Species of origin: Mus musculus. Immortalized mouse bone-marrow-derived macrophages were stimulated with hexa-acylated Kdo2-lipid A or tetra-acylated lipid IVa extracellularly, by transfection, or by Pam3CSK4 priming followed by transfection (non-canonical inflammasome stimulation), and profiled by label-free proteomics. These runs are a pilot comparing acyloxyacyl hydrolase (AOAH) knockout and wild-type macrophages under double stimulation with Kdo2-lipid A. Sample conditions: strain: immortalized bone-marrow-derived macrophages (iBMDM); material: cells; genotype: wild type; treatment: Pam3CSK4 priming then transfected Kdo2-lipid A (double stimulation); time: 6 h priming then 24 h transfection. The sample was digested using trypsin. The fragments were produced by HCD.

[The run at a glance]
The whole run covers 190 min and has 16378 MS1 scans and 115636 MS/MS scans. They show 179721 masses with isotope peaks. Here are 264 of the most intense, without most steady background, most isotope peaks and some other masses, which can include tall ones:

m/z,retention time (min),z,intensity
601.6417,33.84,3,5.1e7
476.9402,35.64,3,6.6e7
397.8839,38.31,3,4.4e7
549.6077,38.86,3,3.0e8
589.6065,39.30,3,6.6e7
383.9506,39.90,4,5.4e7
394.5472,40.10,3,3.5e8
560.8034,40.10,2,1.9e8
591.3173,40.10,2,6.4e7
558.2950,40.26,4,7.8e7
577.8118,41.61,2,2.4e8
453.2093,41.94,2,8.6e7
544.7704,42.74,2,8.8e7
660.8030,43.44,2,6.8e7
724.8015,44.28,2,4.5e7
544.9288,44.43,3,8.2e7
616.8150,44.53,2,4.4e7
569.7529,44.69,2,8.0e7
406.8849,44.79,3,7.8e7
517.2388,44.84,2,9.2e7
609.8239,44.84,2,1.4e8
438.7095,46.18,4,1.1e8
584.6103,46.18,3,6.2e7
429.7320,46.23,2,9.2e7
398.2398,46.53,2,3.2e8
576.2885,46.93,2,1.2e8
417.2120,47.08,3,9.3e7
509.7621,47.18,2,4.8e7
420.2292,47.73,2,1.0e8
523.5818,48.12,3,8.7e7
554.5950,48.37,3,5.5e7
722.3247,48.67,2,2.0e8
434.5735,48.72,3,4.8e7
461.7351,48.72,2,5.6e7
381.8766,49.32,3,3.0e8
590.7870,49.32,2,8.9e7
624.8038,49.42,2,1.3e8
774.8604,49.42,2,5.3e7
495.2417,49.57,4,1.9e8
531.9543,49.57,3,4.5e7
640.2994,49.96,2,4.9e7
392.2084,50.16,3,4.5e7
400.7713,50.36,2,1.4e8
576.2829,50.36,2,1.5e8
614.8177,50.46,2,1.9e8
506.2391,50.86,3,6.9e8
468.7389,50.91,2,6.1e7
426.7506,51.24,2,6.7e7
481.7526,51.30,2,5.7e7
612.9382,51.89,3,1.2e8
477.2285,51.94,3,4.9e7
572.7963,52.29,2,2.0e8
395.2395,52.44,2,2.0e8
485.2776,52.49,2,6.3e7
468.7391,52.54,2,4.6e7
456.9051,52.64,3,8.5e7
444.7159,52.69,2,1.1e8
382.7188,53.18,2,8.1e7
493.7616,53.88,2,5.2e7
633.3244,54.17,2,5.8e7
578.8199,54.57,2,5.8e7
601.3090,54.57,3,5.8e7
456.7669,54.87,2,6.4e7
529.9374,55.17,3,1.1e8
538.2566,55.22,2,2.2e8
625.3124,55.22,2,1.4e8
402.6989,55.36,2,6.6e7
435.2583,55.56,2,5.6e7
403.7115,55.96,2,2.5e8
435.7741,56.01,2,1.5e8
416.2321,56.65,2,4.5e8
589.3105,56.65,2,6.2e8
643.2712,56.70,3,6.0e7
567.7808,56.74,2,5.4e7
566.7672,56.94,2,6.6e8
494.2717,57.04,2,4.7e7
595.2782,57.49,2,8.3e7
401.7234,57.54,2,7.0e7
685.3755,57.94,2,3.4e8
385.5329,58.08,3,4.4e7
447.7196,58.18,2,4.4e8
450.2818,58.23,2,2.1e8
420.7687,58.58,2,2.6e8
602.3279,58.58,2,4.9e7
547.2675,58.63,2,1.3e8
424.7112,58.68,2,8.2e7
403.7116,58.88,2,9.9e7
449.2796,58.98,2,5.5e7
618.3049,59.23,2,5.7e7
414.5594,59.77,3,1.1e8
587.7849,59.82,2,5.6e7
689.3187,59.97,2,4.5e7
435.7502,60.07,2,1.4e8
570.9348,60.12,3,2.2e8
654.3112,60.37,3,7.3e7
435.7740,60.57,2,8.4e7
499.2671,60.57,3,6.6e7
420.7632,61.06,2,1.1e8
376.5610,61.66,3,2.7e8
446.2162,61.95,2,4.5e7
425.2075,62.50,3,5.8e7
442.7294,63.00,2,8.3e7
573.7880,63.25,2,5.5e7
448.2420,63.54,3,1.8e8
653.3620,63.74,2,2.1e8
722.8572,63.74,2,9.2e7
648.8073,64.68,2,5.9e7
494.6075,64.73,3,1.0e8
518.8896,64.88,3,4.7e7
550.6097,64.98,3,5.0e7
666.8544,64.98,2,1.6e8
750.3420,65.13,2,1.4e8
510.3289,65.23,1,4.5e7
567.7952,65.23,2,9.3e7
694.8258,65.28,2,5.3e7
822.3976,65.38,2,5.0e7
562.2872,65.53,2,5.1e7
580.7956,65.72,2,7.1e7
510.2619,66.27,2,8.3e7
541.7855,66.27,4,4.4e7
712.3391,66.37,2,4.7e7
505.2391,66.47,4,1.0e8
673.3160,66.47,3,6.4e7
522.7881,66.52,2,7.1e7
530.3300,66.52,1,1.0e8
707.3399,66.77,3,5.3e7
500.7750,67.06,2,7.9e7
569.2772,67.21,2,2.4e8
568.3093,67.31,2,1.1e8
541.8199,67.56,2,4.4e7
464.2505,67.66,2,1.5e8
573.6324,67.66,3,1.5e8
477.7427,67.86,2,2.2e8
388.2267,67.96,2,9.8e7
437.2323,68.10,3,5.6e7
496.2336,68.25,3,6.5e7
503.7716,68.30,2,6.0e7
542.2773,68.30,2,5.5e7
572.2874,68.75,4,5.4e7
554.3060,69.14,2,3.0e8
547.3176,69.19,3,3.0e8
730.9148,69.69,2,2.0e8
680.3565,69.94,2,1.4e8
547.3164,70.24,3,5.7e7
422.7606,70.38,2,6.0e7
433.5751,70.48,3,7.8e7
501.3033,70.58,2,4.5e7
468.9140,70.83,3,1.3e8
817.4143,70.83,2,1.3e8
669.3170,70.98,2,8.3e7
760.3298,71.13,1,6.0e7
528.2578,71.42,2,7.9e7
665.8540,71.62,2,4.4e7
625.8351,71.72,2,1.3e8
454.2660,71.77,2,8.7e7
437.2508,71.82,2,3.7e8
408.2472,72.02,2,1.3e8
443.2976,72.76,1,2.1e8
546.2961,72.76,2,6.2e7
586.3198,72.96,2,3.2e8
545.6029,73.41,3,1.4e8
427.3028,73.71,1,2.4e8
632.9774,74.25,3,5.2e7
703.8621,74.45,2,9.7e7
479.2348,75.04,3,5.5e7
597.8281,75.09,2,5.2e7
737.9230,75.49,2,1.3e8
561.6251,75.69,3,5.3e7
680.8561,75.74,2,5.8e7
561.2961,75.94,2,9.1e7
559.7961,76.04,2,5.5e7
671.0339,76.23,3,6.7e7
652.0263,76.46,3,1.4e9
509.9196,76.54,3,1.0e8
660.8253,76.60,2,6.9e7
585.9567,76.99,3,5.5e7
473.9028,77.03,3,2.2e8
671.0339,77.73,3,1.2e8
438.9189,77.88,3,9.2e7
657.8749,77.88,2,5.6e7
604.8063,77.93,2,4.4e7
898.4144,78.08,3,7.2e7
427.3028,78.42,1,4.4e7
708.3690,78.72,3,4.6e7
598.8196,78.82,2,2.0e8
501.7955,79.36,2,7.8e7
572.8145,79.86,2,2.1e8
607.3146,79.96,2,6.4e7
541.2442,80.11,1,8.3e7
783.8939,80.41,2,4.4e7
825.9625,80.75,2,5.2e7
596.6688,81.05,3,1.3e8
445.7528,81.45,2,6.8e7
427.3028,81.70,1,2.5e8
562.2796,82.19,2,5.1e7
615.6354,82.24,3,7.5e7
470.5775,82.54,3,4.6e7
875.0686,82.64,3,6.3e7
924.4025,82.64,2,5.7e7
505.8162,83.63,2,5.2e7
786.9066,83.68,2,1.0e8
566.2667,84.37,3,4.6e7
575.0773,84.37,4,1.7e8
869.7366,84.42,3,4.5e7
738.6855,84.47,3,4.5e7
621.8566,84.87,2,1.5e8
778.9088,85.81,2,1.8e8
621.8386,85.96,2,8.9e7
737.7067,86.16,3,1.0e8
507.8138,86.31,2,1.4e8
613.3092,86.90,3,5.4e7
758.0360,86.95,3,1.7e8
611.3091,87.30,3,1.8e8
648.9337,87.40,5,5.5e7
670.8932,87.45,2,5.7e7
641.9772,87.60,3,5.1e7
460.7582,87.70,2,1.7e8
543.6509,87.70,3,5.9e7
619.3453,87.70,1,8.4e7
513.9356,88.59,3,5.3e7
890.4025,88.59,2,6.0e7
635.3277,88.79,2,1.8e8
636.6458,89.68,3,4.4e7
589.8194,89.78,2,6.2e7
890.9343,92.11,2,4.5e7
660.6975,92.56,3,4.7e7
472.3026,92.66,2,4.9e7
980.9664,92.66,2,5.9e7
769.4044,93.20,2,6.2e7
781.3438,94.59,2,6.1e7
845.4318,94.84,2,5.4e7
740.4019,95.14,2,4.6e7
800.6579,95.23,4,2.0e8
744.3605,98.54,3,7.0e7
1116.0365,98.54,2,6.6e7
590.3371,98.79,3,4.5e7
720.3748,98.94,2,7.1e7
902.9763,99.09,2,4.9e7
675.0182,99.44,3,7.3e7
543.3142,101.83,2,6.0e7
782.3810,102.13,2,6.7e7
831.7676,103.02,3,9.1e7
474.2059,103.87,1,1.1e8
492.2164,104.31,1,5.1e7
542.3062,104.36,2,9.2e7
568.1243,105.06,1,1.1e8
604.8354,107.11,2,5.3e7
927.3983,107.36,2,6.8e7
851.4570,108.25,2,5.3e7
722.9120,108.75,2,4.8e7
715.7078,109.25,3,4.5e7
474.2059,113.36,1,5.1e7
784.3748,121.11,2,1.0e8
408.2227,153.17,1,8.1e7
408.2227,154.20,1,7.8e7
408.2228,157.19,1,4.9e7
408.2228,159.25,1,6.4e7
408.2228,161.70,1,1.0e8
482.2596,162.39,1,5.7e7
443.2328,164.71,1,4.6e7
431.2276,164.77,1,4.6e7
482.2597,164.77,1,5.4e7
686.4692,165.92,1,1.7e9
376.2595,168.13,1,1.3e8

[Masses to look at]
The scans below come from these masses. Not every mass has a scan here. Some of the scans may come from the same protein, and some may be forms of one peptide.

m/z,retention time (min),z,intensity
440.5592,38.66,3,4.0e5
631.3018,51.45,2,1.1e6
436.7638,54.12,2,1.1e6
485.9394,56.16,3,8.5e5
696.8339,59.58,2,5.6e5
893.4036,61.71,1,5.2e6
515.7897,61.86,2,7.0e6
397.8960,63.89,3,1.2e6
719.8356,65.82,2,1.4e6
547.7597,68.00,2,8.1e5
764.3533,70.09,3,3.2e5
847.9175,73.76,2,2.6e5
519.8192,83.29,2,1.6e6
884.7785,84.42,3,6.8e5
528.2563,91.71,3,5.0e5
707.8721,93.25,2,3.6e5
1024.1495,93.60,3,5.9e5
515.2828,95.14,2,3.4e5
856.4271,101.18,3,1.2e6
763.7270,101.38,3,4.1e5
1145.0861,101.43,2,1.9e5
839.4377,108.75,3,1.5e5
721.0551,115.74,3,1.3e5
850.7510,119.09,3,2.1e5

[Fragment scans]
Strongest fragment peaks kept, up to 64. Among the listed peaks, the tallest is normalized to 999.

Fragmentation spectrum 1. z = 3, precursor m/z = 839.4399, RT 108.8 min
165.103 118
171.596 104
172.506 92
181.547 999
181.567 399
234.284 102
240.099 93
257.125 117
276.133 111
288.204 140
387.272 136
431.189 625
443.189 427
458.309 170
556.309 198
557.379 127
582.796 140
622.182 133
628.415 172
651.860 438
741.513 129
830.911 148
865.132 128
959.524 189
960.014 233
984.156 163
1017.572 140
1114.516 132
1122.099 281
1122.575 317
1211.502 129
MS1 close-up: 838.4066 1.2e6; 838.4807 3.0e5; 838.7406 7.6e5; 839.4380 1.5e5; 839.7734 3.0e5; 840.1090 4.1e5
Peptide call: SIQQVLQSQDSPSTM[Oxidation]ELAVAVLR
Confidence: fairly confident, 90%
Source protein: Proline-, glutamic acid- and leucine-rich protein 1 (Pelp1, Q9DBD5)
Annotation:
* 288.204 = y2
* 387.272 = y3
* 458.309 = y4
* 556.309 = b5
* 557.379 = y5
* 628.415 = y6
* 651.860 = y12^2+
* 1017.572 = y9

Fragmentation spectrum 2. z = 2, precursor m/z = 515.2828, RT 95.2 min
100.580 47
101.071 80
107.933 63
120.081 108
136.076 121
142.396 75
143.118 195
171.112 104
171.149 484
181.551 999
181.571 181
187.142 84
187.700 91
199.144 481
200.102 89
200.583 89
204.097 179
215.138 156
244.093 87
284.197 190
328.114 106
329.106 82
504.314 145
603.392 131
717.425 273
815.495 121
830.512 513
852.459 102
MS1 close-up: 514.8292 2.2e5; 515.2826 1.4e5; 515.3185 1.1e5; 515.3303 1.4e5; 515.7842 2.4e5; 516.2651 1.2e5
Peptide call: GLLELTAQNA
Confidence: fairly confident, 90%
Source protein: Activator of 90 kDa heat shock protein ATPase homolog 2 (Ahsa2, Q8N9S3)
Annotation:
* 101.071 = imm(Q)
* 143.118 = a2
* 171.112 = b2
* 204.097 = y2
* 284.197 = b3

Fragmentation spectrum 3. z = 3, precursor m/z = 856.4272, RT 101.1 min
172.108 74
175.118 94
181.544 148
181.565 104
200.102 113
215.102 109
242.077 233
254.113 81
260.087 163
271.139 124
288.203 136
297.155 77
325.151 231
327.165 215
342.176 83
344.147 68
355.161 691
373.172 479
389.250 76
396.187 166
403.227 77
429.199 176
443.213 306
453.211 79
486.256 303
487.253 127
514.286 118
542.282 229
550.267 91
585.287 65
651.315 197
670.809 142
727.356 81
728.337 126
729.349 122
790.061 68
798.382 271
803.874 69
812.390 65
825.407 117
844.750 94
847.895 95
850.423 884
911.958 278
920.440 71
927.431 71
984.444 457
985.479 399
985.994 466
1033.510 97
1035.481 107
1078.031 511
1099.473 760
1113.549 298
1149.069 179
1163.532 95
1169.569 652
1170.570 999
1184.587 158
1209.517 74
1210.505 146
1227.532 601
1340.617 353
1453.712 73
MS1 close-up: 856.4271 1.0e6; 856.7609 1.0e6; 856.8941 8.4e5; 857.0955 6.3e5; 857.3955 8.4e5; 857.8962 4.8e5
Peptide call: QAAAAGQFLSNVQFTHAFSSDLTR
Confidence: fairly confident, 90%
Source protein: Fructose-2,6-bisphosphatase TIGAR (Tigar, Q8BZA9)
Annotation:
* 172.108 = a2
* 175.118 = y1
* 200.102 = b2
* 254.113 = b3-NH3
* 271.139 = b3
* 325.151 = b4-NH3
* 342.176 = b4
* 389.250 = y3
* 396.187 = b5-NH3
* 453.211 = b6-NH3
* 487.253 = y4-NH3
* 727.356 = b8-H2O
* 728.337 = b8-NH3
* 790.061 = y22^3+
* 825.407 = y7
* 850.423 = p-H2O^3+
* 911.958 = y16^2+
* 985.479 = y17^2+
* 1033.510 = y9
* 1078.031 = y19^2+
* 1113.549 = y20^2+
* 1149.069 = y21^2+
* 1184.587 = y22^2+

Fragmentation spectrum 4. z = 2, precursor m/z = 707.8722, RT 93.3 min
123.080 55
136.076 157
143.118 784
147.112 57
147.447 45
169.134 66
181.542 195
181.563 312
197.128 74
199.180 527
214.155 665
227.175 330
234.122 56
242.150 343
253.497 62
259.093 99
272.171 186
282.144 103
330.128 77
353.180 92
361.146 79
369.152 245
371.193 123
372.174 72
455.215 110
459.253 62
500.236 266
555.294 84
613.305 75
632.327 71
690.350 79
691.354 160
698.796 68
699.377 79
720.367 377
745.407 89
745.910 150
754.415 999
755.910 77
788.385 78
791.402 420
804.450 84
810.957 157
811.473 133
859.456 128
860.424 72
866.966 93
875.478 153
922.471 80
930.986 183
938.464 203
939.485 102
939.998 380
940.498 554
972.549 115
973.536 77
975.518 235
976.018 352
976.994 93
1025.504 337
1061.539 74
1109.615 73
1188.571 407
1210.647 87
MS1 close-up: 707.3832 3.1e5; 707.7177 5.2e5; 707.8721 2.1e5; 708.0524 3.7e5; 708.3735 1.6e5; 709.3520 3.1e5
Peptide call: LIYSFAGEYVPR
Confidence: confident, 99%
Source protein: Tyrosine-protein phosphatase non-receptor type substrate 1 (Sirpa, P97797)
Annotation:
* 136.076 = imm(Y)
* 199.180 = a2
* 227.175 = b2
* 272.171 = y2
* 720.367 = y6
* 791.402 = y7
* 938.464 = y8
* 1025.504 = y9
* 1188.571 = y10

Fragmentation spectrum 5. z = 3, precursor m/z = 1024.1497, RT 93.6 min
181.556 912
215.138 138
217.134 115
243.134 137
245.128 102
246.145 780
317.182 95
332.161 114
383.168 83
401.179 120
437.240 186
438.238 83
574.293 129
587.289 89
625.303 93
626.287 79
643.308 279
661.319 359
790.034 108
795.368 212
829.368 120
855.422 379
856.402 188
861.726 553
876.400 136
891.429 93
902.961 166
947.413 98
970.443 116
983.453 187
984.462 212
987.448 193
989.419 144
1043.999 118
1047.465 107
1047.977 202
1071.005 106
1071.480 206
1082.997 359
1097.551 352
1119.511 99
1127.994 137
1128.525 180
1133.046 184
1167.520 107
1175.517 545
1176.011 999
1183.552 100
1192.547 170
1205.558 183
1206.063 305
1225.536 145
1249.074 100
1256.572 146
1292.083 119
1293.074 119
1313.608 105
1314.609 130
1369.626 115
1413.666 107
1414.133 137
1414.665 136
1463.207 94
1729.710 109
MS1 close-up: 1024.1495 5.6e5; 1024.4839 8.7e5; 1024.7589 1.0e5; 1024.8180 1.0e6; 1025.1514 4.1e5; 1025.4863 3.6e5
Peptide call: IEPFSSPPELPDVM[Oxidation]KPQDSGGSANEQAVQ
Confidence: fairly confident, 90%
Source protein: Elongin-B (Elob, P62869)
Annotation:
* 215.138 = a2
* 243.134 = b2
* 246.145 = y2
* 317.182 = y3
* 332.161 = PFS internal
* 437.240 = PPEL internal
* 574.293 = b5
* 587.289 = PDVM[Oxidation]K internal
* 643.308 = b6-H2O
* 661.319 = b6
* 829.368 = y8-NH3
* 855.422 = b8
* 984.462 = b9
* 987.448 = y19^2+
* 1043.999 = y20^2+
* 1047.465 = y11
* 1097.551 = b10
* 1183.552 = b23-NH3^2+
* 1205.558 = y23^2+
* 1206.063 = y23^2+ iso1
* 1249.074 = b24^2+
* 1313.608 = b25^2+
* 1414.665 = y27^2+

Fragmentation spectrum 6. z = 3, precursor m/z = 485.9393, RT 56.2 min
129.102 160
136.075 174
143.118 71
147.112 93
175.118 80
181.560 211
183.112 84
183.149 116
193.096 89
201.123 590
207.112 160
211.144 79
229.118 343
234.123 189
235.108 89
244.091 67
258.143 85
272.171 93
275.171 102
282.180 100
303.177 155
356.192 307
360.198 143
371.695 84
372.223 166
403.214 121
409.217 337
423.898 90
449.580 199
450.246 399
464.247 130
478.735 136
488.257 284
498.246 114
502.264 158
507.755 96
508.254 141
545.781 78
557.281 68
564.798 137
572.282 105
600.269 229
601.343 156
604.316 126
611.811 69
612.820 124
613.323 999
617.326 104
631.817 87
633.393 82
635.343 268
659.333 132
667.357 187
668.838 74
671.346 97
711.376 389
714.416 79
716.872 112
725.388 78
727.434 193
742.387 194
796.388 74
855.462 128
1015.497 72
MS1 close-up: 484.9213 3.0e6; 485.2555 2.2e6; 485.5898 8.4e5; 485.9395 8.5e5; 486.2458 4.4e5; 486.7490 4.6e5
Peptide call: SRQEAVALLQGQR
Confidence: fairly confident, 90%
Source protein: Adapter molecule crk (Crk, Q64010)
Annotation:
* 175.118 = y1
* 303.177 = y2
* 360.198 = y3
* 371.695 = b7^2+
* 488.257 = y4
* 572.282 = b5
* 601.343 = y5
* 671.346 = b6
* 742.387 = b7
* 855.462 = b8

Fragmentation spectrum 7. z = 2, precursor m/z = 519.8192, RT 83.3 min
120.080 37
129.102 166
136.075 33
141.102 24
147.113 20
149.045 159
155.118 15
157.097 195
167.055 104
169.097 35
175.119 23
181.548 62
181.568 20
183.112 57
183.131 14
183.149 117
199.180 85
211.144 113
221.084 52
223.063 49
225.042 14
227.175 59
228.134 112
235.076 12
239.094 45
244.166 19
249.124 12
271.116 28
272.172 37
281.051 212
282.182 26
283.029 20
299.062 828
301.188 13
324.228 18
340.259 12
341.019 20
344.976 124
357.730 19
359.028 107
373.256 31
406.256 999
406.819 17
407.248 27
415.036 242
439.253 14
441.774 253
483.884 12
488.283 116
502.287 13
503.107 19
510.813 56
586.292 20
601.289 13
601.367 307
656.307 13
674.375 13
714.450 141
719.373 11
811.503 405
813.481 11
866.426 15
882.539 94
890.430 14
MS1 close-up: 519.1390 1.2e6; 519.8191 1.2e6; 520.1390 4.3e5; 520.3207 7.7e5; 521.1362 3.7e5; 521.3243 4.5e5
Peptide call: GVAPIIDVVR
Confidence: confident, 99%
Source protein: Large ribosomal subunit protein uL15 (Rpl27a, P14115)
Annotation:
* 129.102 = a2
* 141.102 = AP-CO internal
* 157.097 = b2
* 169.097 = AP internal
* 175.119 = y1
* 183.149 = PI-CO internal
* 199.180 = II-CO internal
* 211.144 = PI internal
* 227.175 = II internal
* 228.134 = b3
* 282.182 = API internal
* 301.188 = y5^2+
* 324.228 = PII internal
* 357.730 = y6^2+
* 373.256 = y3
* 406.256 = y7^2+
* 439.253 = PIID internal
* 441.774 = y8^2+
* 488.283 = y4
* 510.813 = p-H2O^2+
* 601.367 = y5
* 714.450 = y6
* 811.503 = y7
* 882.539 = y8

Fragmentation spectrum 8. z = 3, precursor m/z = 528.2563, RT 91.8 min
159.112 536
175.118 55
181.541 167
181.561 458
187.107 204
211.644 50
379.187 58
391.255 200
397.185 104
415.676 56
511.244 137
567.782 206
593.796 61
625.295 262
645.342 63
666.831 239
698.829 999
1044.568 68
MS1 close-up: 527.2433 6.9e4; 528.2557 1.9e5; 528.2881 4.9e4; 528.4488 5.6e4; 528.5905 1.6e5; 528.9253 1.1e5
Peptide call: SVFDILDGEEM[Oxidation]RR
Confidence: confident, 99%
Source protein: Cap-specific mRNA (nucleoside-2'-O-)-methyltransferase 1 (Cmtr1, Q9DBC3)
Annotation:
* 159.112 = a2
* 175.118 = y1
* 187.107 = b2
* 397.185 = y6^2+
* 511.244 = y8^2+
* 567.782 = y9^2+
* 625.295 = y10^2+
* 666.831 = y11-CH4SO^2+
* 698.829 = y11^2+

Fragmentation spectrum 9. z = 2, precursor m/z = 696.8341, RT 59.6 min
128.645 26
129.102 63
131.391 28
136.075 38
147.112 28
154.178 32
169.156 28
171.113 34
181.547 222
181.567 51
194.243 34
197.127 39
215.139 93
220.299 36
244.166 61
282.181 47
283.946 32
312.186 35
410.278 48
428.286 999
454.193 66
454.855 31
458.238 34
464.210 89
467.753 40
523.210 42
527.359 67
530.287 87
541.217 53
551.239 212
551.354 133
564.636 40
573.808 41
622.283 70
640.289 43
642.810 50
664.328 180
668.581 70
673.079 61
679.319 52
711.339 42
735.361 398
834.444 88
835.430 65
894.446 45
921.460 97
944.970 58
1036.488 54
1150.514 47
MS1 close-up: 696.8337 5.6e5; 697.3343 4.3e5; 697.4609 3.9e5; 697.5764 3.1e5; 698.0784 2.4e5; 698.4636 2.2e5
Peptide call: ELNDSVALSSSDR
Confidence: confident, 99%
Source protein: Nuclear pore complex protein Nup155 (Nup155, Q99P88)
Annotation:
* 215.139 = a2
* 454.193 = b4-H2O
* 464.210 = y4
* 541.217 = b5-H2O
* 551.239 = y5
* 640.289 = b6-H2O
* 664.328 = y6
* 711.339 = b7-H2O
* 735.361 = y7
* 921.460 = y9
* 1036.488 = y10
* 1150.514 = y11

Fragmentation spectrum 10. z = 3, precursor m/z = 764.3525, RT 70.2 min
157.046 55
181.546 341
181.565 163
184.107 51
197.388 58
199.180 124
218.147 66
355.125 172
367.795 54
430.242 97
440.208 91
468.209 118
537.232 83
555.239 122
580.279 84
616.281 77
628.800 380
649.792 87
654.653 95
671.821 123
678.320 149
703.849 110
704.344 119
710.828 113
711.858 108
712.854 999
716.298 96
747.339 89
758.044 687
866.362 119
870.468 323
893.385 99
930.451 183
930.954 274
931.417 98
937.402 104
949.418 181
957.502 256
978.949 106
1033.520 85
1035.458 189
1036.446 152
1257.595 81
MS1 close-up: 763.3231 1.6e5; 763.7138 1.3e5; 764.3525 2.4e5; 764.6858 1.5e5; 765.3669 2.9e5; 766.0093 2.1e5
Peptide call: [Carbamidomethyl]-SPWSNKYDPPLEDGAM[Oxidation]PSAR
Confidence: doubtful, 15%
Close rivals: SPWSNK[Carbamidomethyl]YDPPLEDGAM[Oxidation]PSAR (doubtful, 15%); SPWSNKYD[Carbamidomethyl]PPLEDGAM[Oxidation]PSAR (doubtful, 5%)
The doubt is over which residue is modified.
Source protein: F-actin-capping protein subunit beta (Capzb, P47757), if the peptide is right
Annotation, taking the likeliest candidate:
* 430.242 = y4
* 580.279 = y11^2+
* 628.800 = y12^2+
* 671.821 = b11^2+
* 931.417 = b16^2+
* 949.418 = y9
* 1035.458 = b8

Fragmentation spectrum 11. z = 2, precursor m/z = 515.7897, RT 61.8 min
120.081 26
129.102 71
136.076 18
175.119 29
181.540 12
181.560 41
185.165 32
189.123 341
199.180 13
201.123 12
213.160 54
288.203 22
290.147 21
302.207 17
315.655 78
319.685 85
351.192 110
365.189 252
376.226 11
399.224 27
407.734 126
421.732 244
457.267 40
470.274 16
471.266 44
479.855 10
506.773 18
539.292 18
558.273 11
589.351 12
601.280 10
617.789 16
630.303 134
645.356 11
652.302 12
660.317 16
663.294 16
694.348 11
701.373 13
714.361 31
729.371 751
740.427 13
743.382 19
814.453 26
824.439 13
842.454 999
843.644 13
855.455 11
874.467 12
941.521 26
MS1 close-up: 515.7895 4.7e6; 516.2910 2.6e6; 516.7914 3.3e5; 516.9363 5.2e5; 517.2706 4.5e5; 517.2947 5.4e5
Peptide call: KGVGGAC[Carbamidomethyl]VLVA
Confidence: confident, 99%
Source protein: Large ribosomal subunit protein uL15 (Rpl27a, P14115)
Annotation:
* 185.165 = VL-CO internal
* 189.123 = y2
* 213.160 = VL internal
* 302.207 = y3
* 315.655 = b7^2+
* 365.189 = b8^2+
* 421.732 = b9^2+
* 470.274 = b6
* 471.266 = b10^2+
* 630.303 = b7
* 701.373 = a8
* 729.371 = b8
* 824.439 = b9-H2O
* 842.454 = b9
* 941.521 = b10

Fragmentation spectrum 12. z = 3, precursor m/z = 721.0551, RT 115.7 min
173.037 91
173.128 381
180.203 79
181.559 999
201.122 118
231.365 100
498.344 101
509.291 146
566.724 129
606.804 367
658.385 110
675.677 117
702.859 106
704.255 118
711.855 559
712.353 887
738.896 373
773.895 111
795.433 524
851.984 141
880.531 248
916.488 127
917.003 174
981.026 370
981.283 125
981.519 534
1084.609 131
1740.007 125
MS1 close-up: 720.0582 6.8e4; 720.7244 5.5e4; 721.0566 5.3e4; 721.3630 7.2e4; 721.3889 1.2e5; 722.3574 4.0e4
Peptide call: SIEELLEQTTHPDGLPLLR
Confidence: fairly confident, 90%
Source protein: Uncharacterized protein (Gvin4, Q8C9P2)
Annotation:
* 173.128 = a2
* 201.122 = b2
* 498.344 = y4
* 509.291 = y9^2+
* 738.896 = y13^2+
* 795.433 = y14^2+
* 851.984 = y15^2+
* 880.531 = y8
* 916.488 = y16^2+
* 981.026 = y17^2+
* 981.519 = y17^2+ iso1

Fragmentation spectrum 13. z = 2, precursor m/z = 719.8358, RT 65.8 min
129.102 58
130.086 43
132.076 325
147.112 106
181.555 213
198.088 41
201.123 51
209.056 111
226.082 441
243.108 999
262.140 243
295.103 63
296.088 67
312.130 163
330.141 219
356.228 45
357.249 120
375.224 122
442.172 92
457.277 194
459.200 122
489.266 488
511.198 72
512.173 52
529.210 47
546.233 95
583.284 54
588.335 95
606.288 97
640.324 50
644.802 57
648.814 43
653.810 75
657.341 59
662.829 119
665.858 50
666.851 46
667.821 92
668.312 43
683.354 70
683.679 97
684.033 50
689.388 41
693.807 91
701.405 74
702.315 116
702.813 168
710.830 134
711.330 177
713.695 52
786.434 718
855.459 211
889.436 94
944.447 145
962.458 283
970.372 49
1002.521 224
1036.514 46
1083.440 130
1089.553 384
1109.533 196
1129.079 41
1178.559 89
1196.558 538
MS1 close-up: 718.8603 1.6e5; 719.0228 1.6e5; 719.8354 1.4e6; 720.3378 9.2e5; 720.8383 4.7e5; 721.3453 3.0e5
Peptide call: NQSFC[Carbamidomethyl]P[Oxidation]TVNLDK
Confidence: leaning, 75%
Source protein: Large ribosomal subunit protein uL15 (Rpl27a, P14115), if the peptide is right
Annotation:
* 129.102 = y1-H2O
* 130.086 = y1-NH3
* 147.112 = y1
* 201.123 = TV internal
* 226.082 = b2-NH3
* 243.108 = b2
* 262.140 = y2
* 312.130 = b3-H2O
* 330.141 = b3
* 375.224 = y3
* 459.200 = b4-H2O
* 489.266 = y4
* 588.335 = y5
* 653.810 = y11-H2O^2+
* 689.388 = y6
* 710.830 = p-H2O^2+
* 711.330 = p-H2O^2+ iso1
* 944.447 = y8-H2O
* 962.458 = y8
* 1109.533 = y9
* 1178.559 = y10-H2O
* 1196.558 = y10

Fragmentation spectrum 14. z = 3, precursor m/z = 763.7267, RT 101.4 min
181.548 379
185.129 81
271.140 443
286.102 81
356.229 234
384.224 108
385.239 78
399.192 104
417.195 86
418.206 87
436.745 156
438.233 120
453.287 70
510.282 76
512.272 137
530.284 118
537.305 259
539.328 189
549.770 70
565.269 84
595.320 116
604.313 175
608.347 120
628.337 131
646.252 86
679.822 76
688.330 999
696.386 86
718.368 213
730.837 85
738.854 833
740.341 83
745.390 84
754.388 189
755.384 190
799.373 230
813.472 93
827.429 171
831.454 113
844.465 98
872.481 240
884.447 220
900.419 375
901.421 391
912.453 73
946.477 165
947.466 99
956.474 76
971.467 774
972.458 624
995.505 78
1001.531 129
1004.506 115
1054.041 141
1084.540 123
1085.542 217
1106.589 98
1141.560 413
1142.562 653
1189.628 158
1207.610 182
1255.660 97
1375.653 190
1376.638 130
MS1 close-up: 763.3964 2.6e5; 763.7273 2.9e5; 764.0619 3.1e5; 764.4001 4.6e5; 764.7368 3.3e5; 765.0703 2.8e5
Peptide call: ESSLILAVTPANM[Oxidation]DLANSDALK
Confidence: fairly confident, 90%
Source protein: Dynamin-2 (Dnm2, P39054)
Annotation:
* 286.102 = b3-H2O
* 399.192 = b4-H2O
* 417.195 = b4
* 512.272 = b5-H2O
* 530.284 = b5
* 679.822 = y13-NH3^2+
* 688.330 = y13^2+
* 696.386 = b7-H2O
* 718.368 = y7
* 738.854 = y14^2+
* 813.472 = b8
* 831.454 = y8
* 946.477 = y9
* 1375.653 = y13
Another precursor seems to contribute: VGNLGLATSFFNER, 2+, precursor 762.90. Ions: b3 271.140, b4 384.224, y3 418.206, y4 565.269, y6 799.373, y7 900.419, y9 1084.540, y10 1141.560

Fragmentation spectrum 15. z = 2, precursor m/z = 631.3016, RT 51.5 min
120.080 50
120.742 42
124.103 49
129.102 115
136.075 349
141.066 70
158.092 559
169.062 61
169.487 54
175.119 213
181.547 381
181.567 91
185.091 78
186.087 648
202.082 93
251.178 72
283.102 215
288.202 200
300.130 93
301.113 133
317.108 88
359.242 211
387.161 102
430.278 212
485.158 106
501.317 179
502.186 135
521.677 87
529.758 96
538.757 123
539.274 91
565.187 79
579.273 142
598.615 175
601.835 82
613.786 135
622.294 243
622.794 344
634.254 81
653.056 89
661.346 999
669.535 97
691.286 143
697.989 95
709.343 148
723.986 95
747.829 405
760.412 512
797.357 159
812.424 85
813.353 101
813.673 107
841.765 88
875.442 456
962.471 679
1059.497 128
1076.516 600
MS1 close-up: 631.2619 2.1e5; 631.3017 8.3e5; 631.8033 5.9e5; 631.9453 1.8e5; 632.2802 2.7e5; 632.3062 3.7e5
Peptide call: NANSDVC[Carbamidomethyl]AAALR
Confidence: confident, 99%
Source protein: Proline-, glutamic acid- and leucine-rich protein 1 (Pelp1, Q9DBD5)
Annotation:
* 158.092 = a2
* 169.062 = b2-NH3
* 175.119 = y1
* 186.087 = b2
* 202.082 = NS internal
* 283.102 = b3-NH3
* 288.202 = y2
* 300.130 = b3
* 317.108 = NSD internal
* 359.242 = y3
* 387.161 = b4
* 430.278 = y4
* 485.158 = b5-NH3
* 501.317 = y5
* 502.186 = b5
* 529.758 = y10-H2O^2+
* 538.757 = y10^2+
* 622.294 = p-H2O^2+
* 622.794 = p-NH3^2+
* 661.346 = y6
* 760.412 = y7
* 875.442 = y8
* 962.471 = y9
* 1059.497 = y10-NH3
* 1076.516 = y10

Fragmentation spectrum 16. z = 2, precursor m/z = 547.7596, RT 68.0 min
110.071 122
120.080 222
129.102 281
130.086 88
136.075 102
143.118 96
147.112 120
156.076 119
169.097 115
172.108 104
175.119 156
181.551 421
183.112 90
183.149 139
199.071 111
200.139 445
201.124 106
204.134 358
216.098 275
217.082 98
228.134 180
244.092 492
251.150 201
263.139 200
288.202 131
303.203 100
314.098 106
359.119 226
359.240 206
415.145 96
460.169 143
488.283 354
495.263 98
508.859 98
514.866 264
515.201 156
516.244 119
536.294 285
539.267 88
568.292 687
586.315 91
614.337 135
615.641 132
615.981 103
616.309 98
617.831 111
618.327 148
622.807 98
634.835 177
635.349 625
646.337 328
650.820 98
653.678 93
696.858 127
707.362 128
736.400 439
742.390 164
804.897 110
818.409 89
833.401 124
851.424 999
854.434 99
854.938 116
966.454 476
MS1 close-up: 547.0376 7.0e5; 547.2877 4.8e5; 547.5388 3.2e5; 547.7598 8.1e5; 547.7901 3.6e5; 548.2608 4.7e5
Peptide call: [Carbamidomethyl]-ADDTFEALR
Confidence: fairly confident, 85%
Source protein: Elongin-B (Elob, P62869)
Annotation:
* 120.080 = imm(F)
* 175.119 = y1
* 216.098 = a2
* 244.092 = b2
* 288.202 = y2
* 359.119 = b3
* 359.240 = y3
* 460.169 = b4
* 488.283 = y4
* 618.327 = y5-NH3
* 635.349 = y5
* 736.400 = y6
* 851.424 = y7
* 966.454 = y8

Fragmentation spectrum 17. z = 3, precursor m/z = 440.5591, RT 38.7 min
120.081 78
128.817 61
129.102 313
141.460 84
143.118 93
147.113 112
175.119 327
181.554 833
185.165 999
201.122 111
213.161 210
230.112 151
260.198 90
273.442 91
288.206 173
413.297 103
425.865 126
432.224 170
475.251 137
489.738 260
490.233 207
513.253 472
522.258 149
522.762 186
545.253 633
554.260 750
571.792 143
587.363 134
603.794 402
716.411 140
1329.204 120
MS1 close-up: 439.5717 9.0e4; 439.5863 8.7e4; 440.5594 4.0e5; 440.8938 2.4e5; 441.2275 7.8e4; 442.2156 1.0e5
Peptide call: LVEDM[Oxidation]ENK[Carbamidomethyl]IR
Confidence: leaning, 70%
Source protein: F-actin-capping protein subunit beta (Capzb, P47757), if the peptide is right
Annotation:
* 175.119 = y1
* 185.165 = a2
* 213.161 = b2
* 288.206 = y2
* 432.224 = y6^2+
* 489.738 = y7^2+
* 522.258 = y8-CH4SO^2+
* 522.762 = y8-CH4SO^2+ iso1
* 545.253 = y8-H2O^2+
* 554.260 = y8^2+
* 571.792 = y9-CH4SO^2+
* 587.363 = y4
* 603.794 = y9^2+
* 716.411 = y5

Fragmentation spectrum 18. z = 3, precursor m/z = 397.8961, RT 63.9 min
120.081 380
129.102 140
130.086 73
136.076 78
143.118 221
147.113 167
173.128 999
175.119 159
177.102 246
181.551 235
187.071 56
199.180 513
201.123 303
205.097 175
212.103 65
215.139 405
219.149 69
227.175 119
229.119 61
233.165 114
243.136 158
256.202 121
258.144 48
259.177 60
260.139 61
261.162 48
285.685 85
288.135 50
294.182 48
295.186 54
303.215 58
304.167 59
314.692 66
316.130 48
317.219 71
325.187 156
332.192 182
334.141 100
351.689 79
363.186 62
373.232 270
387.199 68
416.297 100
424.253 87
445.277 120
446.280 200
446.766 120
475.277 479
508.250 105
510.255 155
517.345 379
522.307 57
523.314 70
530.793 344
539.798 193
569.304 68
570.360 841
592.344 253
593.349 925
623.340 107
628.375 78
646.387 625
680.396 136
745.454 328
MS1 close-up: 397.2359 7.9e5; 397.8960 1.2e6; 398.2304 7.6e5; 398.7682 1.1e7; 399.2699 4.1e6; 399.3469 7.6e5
Peptide call: IEGFVETLKR
Confidence: confident, 99%
Source protein: Translation initiation factor eIF2B subunit beta (Eif2b2, Q99LD9)
Annotation:
* 120.081 = imm(F)
* 175.119 = y1
* 215.139 = a2
* 243.136 = b2
* 259.177 = y4^2+
* 303.215 = y2
* 304.167 = GFV internal
* 314.692 = y5-H2O^2+
* 316.130 = EGF-H2O internal
* 334.141 = EGF internal
* 373.232 = y6^2+
* 416.297 = y3
* 446.766 = y7^2+
* 475.277 = y8^2+
* 517.345 = y4
* 530.793 = y9-H2O^2+
* 539.798 = y9^2+
* 628.375 = y5-H2O
* 646.387 = y5
* 745.454 = y6

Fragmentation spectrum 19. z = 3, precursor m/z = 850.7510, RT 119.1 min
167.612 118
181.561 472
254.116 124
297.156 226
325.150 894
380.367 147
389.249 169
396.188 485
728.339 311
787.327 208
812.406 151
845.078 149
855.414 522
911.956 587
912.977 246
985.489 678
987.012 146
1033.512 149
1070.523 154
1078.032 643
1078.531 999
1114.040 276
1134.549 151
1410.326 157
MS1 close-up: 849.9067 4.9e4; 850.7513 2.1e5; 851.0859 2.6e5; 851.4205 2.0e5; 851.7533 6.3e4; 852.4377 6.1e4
Compared with scan 3, the neutral mass is about 17.03 Da lighter. Recurring here: scan 3's y3, y9, y16^2+, y17^2+ and y19^2+. Moved by the same mass: scan 3's b3 to 254.116, b4 to 325.150.
Peptide call: [Gln->pyro-Glu]-QAAAAGQFLSNVQFTHAFSSDLTR
Confidence: fairly confident, 90%
Source protein: Fructose-2,6-bisphosphatase TIGAR (Tigar, Q8BZA9)
Annotation:
* 254.116 = b3
* 297.156 = a4
* 325.150 = b4
* 389.249 = y3
* 396.188 = b5
* 728.339 = b8
* 845.078 = p-NH3^3+
* 855.414 = y15^2+
* 911.956 = y16^2+
* 985.489 = y17^2+
* 1033.512 = y9
* 1078.032 = y19^2+
* 1078.531 = y19^2+ iso1
* 1134.549 = y10

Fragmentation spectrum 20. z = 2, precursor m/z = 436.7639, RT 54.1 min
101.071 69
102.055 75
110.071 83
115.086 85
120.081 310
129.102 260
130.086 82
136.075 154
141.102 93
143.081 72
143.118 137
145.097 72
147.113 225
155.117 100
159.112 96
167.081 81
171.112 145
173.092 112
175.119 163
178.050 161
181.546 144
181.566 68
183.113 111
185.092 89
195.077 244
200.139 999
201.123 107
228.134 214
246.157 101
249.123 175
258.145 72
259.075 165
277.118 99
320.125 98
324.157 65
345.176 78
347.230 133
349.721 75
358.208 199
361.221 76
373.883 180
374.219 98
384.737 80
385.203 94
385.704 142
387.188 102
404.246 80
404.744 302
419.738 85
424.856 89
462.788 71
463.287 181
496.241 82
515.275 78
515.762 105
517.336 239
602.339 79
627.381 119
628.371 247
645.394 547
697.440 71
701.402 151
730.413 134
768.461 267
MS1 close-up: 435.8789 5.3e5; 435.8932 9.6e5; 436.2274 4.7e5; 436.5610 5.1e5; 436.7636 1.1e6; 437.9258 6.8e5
Peptide call: NIQAVSLK
Confidence: fairly confident, 95%
Source protein: Charged multivesicular body protein 2a (Chmp2a, Q9DB34)
Annotation:
* 101.071 = imm(Q)
* 129.102 = y1-H2O
* 130.086 = y1-NH3
* 147.113 = y1
* 200.139 = a2
* 228.134 = b2
* 258.145 = AVS internal
* 347.230 = y3
* 517.336 = y5
* 627.381 = y6-H2O
* 628.371 = y6-NH3
* 645.394 = y6

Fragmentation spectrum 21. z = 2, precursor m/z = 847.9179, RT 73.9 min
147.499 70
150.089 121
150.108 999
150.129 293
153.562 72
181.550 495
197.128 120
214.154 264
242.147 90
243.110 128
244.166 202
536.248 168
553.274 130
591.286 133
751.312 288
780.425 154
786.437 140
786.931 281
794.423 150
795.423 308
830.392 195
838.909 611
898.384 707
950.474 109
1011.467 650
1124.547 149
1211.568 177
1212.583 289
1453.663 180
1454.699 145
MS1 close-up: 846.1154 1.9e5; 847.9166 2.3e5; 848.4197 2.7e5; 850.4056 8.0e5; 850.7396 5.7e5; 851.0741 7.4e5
Peptide call: QINQSIIFC[Carbamidomethyl]NSSQR
Confidence: confident, 99%
Source protein: Probable ATP-dependent RNA helicase DDX6 (Ddx6, P54823)
Annotation:
* 214.154 = a2
* 242.147 = b2
* 243.110 = NQ internal
* 553.274 = b5-H2O
* 591.286 = y5
* 751.312 = y6
* 780.425 = b7-NH3
* 838.909 = p-H2O^2+
* 898.384 = y7
* 1011.467 = y8
* 1124.547 = y9
* 1211.568 = y10
* 1453.663 = y12

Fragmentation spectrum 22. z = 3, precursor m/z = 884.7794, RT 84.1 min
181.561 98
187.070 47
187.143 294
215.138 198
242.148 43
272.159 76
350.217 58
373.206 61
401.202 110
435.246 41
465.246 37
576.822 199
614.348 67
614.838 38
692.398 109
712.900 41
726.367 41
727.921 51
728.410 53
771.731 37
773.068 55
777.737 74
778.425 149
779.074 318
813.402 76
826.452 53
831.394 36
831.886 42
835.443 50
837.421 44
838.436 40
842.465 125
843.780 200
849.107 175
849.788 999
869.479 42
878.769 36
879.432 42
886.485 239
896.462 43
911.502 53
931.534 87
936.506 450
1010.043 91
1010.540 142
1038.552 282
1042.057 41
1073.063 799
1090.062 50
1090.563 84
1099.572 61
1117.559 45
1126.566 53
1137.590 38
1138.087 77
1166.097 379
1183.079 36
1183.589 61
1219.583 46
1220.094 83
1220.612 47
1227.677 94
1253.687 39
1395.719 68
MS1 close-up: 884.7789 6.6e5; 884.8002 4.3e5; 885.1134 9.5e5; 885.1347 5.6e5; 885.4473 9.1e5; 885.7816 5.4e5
Peptide call: none found

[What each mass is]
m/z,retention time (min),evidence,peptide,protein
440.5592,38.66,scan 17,LVEDM[Oxidation]ENK[Carbamidomethyl]IR (uncertain),"Capzb, if the peptide is right"
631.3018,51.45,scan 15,NANSDVC[Carbamidomethyl]AAALR,Pelp1
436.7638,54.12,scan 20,NIQAVSLK,Chmp2a
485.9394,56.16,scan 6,SRQEAVALLQGQR,Crk
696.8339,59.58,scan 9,ELNDSVALSSSDR,Nup155
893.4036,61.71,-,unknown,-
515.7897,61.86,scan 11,KGVGGAC[Carbamidomethyl]VLVA,Rpl27a
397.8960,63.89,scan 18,IEGFVETLKR,Eif2b2
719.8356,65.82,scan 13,NQSFC[Carbamidomethyl]P[Oxidation]TVNLDK (uncertain),"Rpl27a, if the peptide is right"
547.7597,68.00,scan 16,[Carbamidomethyl]-ADDTFEALR,Elob
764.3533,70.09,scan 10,[Carbamidomethyl]-SPWSNKYDPPLEDGAM[Oxidation]PSAR (only a guess),"Capzb, if the peptide is right"
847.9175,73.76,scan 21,QINQSIIFC[Carbamidomethyl]NSSQR,Ddx6
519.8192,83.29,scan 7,GVAPIIDVVR,Rpl27a
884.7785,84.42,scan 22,unknown,-
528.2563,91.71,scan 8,SVFDILDGEEM[Oxidation]RR,Cmtr1
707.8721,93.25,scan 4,LIYSFAGEYVPR,Sirpa
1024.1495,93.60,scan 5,IEPFSSPPELPDVM[Oxidation]KPQDSGGSANEQAVQ,Elob
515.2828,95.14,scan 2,GLLELTAQNA,Ahsa2
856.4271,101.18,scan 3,QAAAAGQFLSNVQFTHAFSSDLTR,Tigar
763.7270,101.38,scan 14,ESSLILAVTPANM[Oxidation]DLANSDALK,Dnm2
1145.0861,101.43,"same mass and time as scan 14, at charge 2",ESSLILAVTPANM[Oxidation]DLANSDALK,Dnm2
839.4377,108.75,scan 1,SIQQVLQSQDSPSTM[Oxidation]ELAVAVLR,Pelp1
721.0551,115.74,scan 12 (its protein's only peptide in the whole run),SIEELLEQTTHPDGLPLLR,Gvin4 (rests on one peptide)
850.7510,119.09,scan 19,[Gln->pyro-Glu]-QAAAAGQFLSNVQFTHAFSSDLTR,Tigar

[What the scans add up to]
- Scans 1 and 15: 2 peptides of Proline-, glutamic acid- and leucine-rich protein 1 (Pelp1, Q9DBD5). These scans cover residues 134-156 and 517-528 of its 1123 residues.
- Scans 5 and 16: 2 peptides of Elongin-B (Elob, P62869). These scans cover residues 81-118 of its 118 residues.
- Scans 7 and 11: 2 peptides of Large ribosomal subunit protein uL15 (Rpl27a, P14115). These scans cover residues 96-105 and 138-148 of its 148 residues. Scan 13 may belong here too.